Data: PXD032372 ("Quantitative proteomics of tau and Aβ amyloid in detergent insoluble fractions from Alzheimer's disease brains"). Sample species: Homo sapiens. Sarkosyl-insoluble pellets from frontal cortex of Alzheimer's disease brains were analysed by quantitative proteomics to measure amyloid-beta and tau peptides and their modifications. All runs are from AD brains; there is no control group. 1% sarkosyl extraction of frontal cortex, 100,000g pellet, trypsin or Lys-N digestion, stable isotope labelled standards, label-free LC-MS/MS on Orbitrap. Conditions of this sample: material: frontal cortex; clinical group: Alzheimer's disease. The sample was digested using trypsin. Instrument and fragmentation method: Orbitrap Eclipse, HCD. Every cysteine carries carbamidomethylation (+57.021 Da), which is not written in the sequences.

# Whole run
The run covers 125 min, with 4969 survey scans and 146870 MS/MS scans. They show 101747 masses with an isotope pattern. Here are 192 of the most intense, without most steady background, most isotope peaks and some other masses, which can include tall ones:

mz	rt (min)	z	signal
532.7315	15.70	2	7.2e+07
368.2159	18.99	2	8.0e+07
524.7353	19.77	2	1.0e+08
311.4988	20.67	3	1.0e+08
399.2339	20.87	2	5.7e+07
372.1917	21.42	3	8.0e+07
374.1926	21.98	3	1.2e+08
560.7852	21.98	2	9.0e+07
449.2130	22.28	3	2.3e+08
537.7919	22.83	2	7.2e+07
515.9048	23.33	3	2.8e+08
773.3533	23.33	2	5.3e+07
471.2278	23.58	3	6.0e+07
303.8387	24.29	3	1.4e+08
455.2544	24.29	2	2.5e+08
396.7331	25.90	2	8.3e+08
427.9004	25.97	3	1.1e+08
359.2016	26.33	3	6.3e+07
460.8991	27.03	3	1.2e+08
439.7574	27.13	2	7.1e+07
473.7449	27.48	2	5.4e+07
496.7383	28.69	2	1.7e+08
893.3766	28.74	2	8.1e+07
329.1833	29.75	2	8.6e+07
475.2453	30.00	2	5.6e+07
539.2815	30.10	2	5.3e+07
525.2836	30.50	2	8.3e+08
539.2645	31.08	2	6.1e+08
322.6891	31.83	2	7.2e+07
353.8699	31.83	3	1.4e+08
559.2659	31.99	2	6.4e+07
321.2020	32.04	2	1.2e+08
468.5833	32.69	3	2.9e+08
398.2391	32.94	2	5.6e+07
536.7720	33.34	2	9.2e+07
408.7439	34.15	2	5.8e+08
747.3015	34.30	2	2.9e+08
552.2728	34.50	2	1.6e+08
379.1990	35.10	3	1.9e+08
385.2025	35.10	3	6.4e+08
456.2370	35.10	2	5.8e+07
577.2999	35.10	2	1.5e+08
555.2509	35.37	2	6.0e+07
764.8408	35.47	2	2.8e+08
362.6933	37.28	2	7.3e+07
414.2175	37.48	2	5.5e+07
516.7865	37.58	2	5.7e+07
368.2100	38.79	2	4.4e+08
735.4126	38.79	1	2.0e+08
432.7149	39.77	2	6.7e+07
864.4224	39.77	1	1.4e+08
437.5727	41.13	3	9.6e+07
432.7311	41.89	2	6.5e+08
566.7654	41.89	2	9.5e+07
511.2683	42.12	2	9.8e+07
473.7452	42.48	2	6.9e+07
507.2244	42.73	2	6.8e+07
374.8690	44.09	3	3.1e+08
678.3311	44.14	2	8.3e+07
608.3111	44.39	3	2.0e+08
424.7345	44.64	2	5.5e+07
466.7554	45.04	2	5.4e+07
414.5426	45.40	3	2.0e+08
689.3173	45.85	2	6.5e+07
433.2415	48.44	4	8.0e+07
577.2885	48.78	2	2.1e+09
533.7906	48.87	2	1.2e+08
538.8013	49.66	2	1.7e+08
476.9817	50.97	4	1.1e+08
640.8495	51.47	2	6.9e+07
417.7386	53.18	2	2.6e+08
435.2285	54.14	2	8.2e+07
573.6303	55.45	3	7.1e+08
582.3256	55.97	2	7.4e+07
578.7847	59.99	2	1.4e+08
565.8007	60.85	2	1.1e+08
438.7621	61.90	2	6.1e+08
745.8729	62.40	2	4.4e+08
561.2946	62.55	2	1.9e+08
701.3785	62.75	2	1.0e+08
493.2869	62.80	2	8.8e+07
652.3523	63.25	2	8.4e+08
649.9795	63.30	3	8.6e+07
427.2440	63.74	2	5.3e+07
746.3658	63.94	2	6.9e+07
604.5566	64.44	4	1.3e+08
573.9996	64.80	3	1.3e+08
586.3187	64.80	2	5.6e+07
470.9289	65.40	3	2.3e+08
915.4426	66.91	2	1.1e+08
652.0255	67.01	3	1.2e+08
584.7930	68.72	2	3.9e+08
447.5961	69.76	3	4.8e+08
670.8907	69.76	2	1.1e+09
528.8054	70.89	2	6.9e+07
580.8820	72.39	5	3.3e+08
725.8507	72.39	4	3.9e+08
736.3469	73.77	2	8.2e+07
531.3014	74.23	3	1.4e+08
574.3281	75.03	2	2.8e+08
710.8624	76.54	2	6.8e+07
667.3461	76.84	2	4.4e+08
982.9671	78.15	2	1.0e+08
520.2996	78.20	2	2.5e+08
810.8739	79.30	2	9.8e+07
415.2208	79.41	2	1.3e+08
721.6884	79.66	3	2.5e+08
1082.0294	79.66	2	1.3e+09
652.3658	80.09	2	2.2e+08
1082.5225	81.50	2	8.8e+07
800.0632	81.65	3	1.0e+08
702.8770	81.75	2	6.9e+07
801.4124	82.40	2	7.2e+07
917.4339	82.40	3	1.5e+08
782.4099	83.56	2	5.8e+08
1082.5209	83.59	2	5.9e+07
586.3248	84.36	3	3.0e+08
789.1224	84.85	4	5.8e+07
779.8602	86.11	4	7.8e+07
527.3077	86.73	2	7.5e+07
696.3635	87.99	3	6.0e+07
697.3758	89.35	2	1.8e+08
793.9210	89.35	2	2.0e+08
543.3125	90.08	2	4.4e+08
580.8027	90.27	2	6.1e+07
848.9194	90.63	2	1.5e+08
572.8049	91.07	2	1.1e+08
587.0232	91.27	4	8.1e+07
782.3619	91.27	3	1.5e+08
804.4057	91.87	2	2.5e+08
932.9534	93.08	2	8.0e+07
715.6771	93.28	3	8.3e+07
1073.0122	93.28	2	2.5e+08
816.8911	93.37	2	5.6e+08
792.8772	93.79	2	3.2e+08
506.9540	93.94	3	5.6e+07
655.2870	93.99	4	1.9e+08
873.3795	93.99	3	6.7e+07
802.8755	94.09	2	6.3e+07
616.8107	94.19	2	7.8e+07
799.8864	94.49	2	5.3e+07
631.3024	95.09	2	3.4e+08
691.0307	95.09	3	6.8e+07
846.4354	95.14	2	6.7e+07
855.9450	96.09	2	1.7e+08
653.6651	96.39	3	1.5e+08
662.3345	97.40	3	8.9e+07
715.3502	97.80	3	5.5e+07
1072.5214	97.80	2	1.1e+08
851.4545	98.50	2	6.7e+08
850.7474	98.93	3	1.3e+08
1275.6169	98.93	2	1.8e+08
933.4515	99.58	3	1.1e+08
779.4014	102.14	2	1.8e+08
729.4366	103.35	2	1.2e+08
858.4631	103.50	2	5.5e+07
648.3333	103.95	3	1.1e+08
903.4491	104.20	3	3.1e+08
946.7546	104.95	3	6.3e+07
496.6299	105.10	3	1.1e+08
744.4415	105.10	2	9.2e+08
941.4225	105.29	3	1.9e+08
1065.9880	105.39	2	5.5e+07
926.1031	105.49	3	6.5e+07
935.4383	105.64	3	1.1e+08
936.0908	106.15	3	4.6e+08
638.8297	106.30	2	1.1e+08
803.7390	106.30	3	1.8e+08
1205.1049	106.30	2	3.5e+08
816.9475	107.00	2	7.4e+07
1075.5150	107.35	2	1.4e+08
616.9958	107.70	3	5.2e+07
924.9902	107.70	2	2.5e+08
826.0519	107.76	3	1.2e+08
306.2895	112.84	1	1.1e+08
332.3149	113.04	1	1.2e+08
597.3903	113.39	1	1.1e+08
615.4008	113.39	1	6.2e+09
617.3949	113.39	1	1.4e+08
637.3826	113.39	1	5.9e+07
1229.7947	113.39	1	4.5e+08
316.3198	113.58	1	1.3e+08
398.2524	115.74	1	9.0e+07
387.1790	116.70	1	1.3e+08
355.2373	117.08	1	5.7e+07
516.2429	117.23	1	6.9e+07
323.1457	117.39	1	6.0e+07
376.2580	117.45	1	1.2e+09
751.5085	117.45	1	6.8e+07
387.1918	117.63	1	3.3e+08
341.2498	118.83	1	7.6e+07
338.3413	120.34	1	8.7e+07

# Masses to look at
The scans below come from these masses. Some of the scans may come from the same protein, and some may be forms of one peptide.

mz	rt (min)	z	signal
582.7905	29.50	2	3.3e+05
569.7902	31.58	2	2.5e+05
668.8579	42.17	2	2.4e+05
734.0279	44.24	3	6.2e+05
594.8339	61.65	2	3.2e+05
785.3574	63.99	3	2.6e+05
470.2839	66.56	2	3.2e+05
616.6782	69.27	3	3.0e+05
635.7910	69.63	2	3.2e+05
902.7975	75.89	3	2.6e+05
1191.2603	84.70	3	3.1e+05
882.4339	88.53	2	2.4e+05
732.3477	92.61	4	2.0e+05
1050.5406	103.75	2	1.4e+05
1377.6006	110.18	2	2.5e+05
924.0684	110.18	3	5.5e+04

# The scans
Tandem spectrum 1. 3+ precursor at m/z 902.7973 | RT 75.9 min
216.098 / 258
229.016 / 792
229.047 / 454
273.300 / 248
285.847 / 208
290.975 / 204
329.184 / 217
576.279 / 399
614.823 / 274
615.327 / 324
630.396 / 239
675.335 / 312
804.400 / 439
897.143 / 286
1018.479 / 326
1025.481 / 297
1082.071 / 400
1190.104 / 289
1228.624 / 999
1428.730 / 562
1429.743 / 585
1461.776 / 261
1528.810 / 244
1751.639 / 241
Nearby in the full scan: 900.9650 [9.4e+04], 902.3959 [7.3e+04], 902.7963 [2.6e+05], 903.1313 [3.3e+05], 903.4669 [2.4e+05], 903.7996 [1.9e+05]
ID: QSLSQAGEQIHVSLPLSQQVANESR
Conf.: 90%
Fragment annotation:
ion	m/z
b2	216.098
b3	329.184
y5	576.279
y11 2+	614.823
y11 2+ M+1	615.327
y6	675.335
y9	1018.479
b10-NH3	1025.481
y20 2+	1082.071
y11	1228.624
y13	1428.730
y13 M+1	1429.743

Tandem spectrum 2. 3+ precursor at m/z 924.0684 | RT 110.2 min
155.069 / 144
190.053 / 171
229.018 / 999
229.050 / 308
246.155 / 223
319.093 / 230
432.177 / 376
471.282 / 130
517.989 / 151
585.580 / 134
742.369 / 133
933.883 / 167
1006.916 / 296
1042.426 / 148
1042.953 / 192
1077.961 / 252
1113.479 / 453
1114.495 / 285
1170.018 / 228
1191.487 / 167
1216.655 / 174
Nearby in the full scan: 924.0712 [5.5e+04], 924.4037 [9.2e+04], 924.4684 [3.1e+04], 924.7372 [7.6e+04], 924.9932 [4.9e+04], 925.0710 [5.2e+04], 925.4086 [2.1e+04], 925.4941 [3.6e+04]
ID: [Acetyl]-M[Oxidation]ELLAAAFSAACAVDHDSSTSESDAR
Conf.: 90%
Fragment annotation:
ion	m/z
b1	190.053
y2	246.155
b2	319.093
b3	432.177
y19 2+	1006.916
y20 2+	1042.426
y21 2+	1077.961
y22 2+	1113.479
y23 2+	1170.018
y11	1191.487

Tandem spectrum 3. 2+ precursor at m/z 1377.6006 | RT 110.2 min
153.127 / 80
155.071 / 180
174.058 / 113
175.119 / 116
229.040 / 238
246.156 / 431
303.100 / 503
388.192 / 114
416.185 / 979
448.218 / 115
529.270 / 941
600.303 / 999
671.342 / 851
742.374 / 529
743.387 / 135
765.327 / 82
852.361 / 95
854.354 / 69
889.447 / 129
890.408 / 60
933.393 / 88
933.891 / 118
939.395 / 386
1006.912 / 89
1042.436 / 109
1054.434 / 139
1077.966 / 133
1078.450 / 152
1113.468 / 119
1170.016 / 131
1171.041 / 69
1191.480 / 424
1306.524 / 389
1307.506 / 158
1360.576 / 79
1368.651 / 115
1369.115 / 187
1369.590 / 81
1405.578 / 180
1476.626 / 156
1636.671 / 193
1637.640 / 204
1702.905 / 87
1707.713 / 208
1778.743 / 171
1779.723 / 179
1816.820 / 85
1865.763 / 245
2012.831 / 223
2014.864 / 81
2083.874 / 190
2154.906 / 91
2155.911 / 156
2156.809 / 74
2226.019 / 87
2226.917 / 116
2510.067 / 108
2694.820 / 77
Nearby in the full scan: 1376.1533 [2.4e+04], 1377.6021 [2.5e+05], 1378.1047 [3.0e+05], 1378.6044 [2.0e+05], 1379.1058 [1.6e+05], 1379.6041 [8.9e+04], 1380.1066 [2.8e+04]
Against scan 2, this peptide measures about 16.00 Da lighter. Recurring here: scan 2's y2, y11, y19 2+, y20 2+, y21 2+, y22 2+ and y23 2+. Shifted by that mass: scan 2's b1 to 174.058, b2 to 303.100, b3 to 416.185.
ID: [Acetyl]-MELLAAAFSAACAVDHDSSTSESDAR
Conf.: 99%
Fragment annotation:
ion	m/z
b1	174.058
y1	175.119
y2	246.156
b2	303.100
a3	388.192
b3	416.185
y4	448.218
b4	529.270
b5	600.303
b6	671.342
b7	742.374
y7	765.327
y8	852.361
y16 2+	854.354
b8	889.447
y18 2+	933.393
y18 2+ M+1	933.891
y9	939.395
y19 2+	1006.912
y20 2+	1042.436
y10	1054.434
y21 2+	1077.966
y22 2+	1113.468
y23 2+	1170.016
y11	1191.480
y12	1306.524
p-NH3 2+	1369.115
y13	1405.578
y14	1476.626
y15	1636.671
y16	1707.713
y17	1778.743
y18	1865.763
y19	2012.831
y20	2083.874
y21	2154.906
y21 M+1	2155.911

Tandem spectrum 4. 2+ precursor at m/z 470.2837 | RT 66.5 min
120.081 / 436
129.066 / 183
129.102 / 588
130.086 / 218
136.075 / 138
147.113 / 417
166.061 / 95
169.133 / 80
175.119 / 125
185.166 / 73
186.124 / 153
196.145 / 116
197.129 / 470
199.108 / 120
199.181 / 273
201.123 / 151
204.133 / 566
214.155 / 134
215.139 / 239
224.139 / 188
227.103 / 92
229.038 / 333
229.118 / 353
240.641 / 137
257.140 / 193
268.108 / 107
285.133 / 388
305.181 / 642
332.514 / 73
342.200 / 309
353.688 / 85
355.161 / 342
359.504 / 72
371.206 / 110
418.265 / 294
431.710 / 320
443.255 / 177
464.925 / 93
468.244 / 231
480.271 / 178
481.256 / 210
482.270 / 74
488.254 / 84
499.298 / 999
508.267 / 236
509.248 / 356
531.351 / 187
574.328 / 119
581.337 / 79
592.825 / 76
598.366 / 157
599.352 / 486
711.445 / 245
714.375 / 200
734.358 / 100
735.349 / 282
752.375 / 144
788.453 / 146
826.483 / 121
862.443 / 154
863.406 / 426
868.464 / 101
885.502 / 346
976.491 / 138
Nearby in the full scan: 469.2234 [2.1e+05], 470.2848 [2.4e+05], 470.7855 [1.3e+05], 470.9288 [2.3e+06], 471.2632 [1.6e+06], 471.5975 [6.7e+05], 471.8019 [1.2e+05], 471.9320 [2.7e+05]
ID: LDLVPINR
Conf.: 99%
Fragment annotation:
ion	m/z
y1	175.119
a2	201.123
b2	229.118
b3	342.200
y4-NH3	482.270
y4	499.298
y5-NH3	581.337
y5	598.366
y6	711.445
y7	826.483
Likely interfering peptide: QLFHPEQLITGK (3+, m/z 470.93): y1 147.113, y2 204.133, y3 305.181, y4 418.265, y5 531.351, b6 752.375, y7 788.453, y8 885.502

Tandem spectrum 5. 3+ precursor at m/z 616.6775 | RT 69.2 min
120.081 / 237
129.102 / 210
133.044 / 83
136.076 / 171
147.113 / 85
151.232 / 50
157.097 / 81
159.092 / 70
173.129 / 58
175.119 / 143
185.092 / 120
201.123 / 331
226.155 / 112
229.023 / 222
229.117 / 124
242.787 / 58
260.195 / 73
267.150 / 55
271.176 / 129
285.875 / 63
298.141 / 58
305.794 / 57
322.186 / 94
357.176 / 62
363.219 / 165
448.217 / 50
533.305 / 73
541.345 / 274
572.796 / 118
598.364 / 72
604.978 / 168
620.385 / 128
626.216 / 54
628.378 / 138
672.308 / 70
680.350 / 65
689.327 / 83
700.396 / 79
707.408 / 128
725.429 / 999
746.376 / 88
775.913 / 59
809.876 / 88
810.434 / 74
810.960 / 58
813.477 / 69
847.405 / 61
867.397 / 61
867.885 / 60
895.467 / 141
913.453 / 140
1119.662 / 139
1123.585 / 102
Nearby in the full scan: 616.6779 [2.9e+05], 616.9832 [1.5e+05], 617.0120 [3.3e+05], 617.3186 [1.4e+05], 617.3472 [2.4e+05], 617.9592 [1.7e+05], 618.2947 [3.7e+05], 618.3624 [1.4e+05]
ID: DLSTSPKPSPIPSPVLGR
Conf.: 90%
Fragment annotation:
ion	m/z
internal SP-CO	157.097
y1	175.119
internal SP	185.092
a2	201.123
internal PK	226.155
b2	229.117
y5 2+	271.176
b3-H2O	298.141
y7 2+	363.219
y5	541.345
y6	628.378
y7-H2O	707.408
y7	725.429
b9	913.453
y11	1119.662
b11	1123.585

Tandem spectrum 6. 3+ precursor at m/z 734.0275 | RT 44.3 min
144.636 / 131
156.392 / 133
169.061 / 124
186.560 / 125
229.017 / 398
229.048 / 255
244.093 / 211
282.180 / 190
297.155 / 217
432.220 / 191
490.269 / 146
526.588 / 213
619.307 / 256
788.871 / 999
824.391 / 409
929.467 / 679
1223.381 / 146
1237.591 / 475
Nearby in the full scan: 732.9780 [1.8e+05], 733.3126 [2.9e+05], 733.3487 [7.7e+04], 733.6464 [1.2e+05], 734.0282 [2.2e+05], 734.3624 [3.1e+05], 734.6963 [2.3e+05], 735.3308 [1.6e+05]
ID: EGGVPLAPNQPVHGTQADQER
Conf.: 90%
Fragment annotation:
ion	m/z
b2-H2O	169.061
b3	244.093
internal PLA	282.180
y3	432.220
y11 2+	619.307
y14 2+	788.871
y15 2+	824.391
y17 2+	929.467
y11	1237.591

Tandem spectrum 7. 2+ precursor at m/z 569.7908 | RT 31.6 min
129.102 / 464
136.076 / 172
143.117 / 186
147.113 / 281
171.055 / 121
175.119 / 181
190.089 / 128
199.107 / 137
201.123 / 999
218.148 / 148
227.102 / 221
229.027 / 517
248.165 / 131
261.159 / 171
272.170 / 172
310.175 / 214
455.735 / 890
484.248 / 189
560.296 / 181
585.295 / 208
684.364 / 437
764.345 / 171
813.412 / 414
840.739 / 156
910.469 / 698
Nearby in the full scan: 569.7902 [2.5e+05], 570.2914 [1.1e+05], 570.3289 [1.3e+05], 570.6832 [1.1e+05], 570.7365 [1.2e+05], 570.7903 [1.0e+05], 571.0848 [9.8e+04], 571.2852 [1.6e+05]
ID: DIPEVTHEAK
Conf.: 99%
Fragment annotation:
ion	m/z
y1-H2O	129.102
y1	147.113
internal PE-CO	199.107
a2	201.123
y2	218.148
internal PE	227.102
y8 2+	455.735
y4	484.248
y5	585.295
y6	684.364
y7	813.412
y8	910.469

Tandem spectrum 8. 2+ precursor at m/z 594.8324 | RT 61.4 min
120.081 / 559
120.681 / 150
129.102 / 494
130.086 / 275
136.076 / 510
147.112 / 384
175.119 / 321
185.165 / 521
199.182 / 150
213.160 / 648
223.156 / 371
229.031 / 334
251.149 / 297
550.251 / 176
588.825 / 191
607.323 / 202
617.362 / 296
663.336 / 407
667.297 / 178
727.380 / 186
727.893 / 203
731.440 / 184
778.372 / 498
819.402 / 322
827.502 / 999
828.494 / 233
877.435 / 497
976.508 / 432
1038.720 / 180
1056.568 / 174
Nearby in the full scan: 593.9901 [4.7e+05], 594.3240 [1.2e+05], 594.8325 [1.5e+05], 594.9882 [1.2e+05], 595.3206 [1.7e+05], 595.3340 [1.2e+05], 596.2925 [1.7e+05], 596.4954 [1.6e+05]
ID: VLVVDLGGSSSR
Conf.: 99%
Fragment annotation:
ion	m/z
y1	175.119
a2	185.165
b2	213.160
y6	550.251
y7	663.336
y8	778.372
y9	877.435
y10	976.508
Likely interfering peptide: HLEINPDHPIVETLR (3+, m/z 594.99): b2 251.149, b5 607.323, y5 617.362, b7 819.402, y7 827.502

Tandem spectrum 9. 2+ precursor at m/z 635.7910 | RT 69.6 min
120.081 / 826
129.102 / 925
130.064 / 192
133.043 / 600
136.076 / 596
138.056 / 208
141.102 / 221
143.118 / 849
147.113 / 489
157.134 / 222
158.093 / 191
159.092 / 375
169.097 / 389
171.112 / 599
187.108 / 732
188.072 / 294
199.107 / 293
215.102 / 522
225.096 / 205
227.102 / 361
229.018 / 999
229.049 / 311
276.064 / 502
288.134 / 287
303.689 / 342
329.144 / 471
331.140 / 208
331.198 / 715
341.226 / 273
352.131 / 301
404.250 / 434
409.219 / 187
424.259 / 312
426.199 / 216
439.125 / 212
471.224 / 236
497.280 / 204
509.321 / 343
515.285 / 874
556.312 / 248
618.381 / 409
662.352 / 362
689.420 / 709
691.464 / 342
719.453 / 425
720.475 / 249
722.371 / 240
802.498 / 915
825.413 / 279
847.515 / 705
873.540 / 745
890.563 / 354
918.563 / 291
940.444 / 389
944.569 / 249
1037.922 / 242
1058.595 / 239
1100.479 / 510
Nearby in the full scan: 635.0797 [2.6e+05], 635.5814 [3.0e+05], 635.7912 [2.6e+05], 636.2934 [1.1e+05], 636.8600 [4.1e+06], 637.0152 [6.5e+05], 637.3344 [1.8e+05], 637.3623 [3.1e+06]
ID: GICDYFPSPSK
Conf.: 99%
Fragment annotation:
ion	m/z
imm F	120.081
y1-H2O	129.102
imm C(cam)	133.043
imm Y	136.076
a2	143.118
y1	147.113
b2	171.112
b3	331.140
y3	331.198
internal CDY	439.125
y5-H2O	497.280
y5	515.285
y6	662.352
y7	825.413
y8	940.444
y9	1100.479

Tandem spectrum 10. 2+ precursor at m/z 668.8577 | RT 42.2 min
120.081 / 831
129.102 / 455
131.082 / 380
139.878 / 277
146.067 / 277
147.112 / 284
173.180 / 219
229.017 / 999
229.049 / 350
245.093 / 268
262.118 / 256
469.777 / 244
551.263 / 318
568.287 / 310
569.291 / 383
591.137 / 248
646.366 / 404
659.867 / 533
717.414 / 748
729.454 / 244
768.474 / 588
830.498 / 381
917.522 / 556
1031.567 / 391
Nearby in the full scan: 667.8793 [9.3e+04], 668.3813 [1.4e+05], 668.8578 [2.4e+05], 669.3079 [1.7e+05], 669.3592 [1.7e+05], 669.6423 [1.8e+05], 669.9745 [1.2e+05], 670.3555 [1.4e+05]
ID: SAFNSIAIEKEK
Conf.: 99%
Fragment annotation:
ion	m/z
imm F	120.081
y1-H2O	129.102
a2	131.082
y1	147.112
y5	646.366
y6	717.414
y7	830.498
y8	917.522
y9	1031.567

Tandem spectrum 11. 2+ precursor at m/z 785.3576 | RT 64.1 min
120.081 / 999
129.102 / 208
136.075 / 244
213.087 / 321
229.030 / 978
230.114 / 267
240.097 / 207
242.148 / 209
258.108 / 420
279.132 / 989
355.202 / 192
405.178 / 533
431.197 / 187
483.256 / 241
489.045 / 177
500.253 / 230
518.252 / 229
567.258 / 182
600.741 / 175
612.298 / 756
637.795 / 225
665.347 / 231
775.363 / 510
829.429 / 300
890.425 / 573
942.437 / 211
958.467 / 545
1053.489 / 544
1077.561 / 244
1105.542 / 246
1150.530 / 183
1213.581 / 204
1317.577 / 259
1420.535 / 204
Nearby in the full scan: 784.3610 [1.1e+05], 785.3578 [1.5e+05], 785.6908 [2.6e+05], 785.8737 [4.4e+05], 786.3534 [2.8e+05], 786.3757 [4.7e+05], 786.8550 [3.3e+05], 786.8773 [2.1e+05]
ID: unknown

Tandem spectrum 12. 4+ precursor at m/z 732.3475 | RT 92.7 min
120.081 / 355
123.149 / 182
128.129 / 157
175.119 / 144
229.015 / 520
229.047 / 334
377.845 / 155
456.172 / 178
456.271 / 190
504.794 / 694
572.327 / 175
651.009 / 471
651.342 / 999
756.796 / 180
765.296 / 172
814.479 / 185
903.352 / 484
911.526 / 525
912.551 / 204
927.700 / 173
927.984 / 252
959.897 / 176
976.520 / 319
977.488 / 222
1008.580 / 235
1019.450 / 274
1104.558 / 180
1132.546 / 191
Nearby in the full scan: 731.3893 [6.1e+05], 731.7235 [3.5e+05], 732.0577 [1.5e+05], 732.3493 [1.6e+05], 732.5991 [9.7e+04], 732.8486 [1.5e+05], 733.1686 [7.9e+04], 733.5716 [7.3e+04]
ID: THGCPEWREECSFELPPGALDGLLR
Conf.: 90%
Fragment annotation:
ion	m/z
imm F	120.081
y1	175.119
b4	456.172
y9 2+	456.271
y10 2+	504.794
b12 2+	765.296
y8	814.479
b14 2+	903.352
y9	911.526
b15 2+	959.897
y10	1008.580

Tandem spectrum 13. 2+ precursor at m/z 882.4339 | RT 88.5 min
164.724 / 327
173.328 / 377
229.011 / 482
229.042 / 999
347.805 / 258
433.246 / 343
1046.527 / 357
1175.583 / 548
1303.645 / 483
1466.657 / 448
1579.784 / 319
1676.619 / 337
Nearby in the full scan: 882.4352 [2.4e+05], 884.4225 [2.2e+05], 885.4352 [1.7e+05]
ID: SPLYQECILAEVEGR
Conf.: 90%
Fragment annotation:
ion	m/z
y9	1046.527
b10	1175.583
y11	1303.645
y13	1579.784

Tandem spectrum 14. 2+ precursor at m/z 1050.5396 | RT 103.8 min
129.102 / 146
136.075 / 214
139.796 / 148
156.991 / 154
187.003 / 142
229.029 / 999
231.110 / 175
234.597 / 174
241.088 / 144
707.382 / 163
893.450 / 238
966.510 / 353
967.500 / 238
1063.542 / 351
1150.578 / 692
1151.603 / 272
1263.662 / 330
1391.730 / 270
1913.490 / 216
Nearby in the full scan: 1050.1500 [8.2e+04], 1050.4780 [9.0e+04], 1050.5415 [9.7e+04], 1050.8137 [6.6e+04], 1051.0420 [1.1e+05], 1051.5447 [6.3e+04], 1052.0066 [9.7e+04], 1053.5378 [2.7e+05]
ID: IYFGEVQLSGLGEGFQTVR
Conf.: 90%
Fragment annotation:
ion	m/z
imm Y	136.075
y6	707.382
y8	893.450
y10	1063.542
y11	1150.578
y12	1263.662
y13	1391.730

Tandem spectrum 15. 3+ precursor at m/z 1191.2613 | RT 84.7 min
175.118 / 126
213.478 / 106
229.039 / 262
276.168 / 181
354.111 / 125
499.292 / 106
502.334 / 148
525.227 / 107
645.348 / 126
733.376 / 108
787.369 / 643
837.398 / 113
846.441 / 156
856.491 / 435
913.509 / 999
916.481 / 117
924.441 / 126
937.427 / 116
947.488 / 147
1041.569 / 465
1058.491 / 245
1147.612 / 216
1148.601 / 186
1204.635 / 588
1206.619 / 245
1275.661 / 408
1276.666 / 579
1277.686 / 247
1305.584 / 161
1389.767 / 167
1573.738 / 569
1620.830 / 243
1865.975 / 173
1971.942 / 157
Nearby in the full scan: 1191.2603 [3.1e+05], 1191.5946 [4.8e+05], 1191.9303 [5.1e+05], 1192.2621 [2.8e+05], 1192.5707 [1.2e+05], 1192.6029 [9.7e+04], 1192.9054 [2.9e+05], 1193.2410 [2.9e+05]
ID: KSSLTQSNTSLGSDSTLSSASGSLAYQGPGAELLTR
Conf.: 90%
Fragment annotation:
ion	m/z
y1	175.118
y2	276.168
b5-H2O	499.292
y4	502.334
b6	645.348
b8	846.441
y8	856.491
y9	913.509
b9	947.488
y10	1041.569
b11	1147.612
b12	1204.635
y12	1275.661
y12 M+1	1276.666

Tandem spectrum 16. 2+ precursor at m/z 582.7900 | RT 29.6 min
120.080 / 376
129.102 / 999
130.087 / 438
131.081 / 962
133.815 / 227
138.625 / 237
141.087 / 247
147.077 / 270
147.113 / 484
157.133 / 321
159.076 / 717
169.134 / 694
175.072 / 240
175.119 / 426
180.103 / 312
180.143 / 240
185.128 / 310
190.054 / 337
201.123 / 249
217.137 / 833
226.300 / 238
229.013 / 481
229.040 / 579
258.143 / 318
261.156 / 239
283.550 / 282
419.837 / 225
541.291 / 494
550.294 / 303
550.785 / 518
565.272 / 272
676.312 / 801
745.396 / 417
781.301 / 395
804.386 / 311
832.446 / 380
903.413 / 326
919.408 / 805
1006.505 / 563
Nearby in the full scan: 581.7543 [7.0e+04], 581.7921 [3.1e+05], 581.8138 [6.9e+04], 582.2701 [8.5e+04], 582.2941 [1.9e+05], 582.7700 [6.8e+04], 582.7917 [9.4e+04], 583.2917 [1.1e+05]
ID: SASSSEELINK
Conf.: 99%
Fragment annotation:
ion	m/z
y1-H2O	129.102
y1-NH3	130.087
a2	131.081
y1	147.113
b2	159.076
y2	261.156
y7	832.446
y9	1006.505

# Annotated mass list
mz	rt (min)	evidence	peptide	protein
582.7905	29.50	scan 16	SASSSEELINK	EHBP1
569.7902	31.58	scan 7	DIPEVTHEAK	ATG13
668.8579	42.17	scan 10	SAFNSIAIEKEK	OSBPL6
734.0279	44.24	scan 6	EGGVPLAPNQPVHGTQADQER	ATG13
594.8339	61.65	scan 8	VLVVDLGGSSSR	RGS12
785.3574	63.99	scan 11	unknown	-
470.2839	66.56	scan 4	LDLVPINR	RGS12
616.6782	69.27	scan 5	DLSTSPKPSPIPSPVLGR	EHBP1
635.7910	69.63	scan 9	GICDYFPSPSK	ANKLE2
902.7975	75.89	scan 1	QSLSQAGEQIHVSLPLSQQVANESR	a variant or close relative of OSBPL6
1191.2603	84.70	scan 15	KSSLTQSNTSLGSDSTLSSASGSLAYQGPGAELLTR	RAB11FIP5
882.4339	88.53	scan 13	SPLYQECILAEVEGR	RGS12
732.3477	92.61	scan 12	THGCPEWREECSFELPPGALDGLLR	RAB11FIP5
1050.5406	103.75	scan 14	IYFGEVQLSGLGEGFQTVR	ATG13
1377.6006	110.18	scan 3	[Acetyl]-MELLAAAFSAACAVDHDSSTSESDAR	NGEF
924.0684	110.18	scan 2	[Acetyl]-M[Oxidation]ELLAAAFSAACAVDHDSSTSESDAR	NGEF

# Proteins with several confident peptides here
- Scans 1 and 10: 2 peptides of Oxysterol-binding protein-related protein 6 (OSBPL6, Q9BZF3) or of its close relatives.
- Scans 4, 8 and 13: 3 peptides of Regulator of G-protein signaling 12 (RGS12, O14924). These scans cover residues 438-449, 825-839 and 1037-1044 of its 1447 residues.
- Scans 5 and 16: 2 peptides of EH domain-binding protein 1 (EHBP1, Q8NDI1). These scans cover residues 241-251 and 424-441 of its 1231 residues.
- Scans 6, 7 and 14: 3 peptides of Autophagy-related protein 13 (ATG13, O75143). These scans cover residues 57-66, 154-172 and 307-327 of its 517 residues.
- Scans 12 and 15: 2 peptides of Rab11 family-interacting protein 5 (RAB11FIP5, Q9BXF6). These scans cover residues 63-87 and 242-277 of its 653 residues.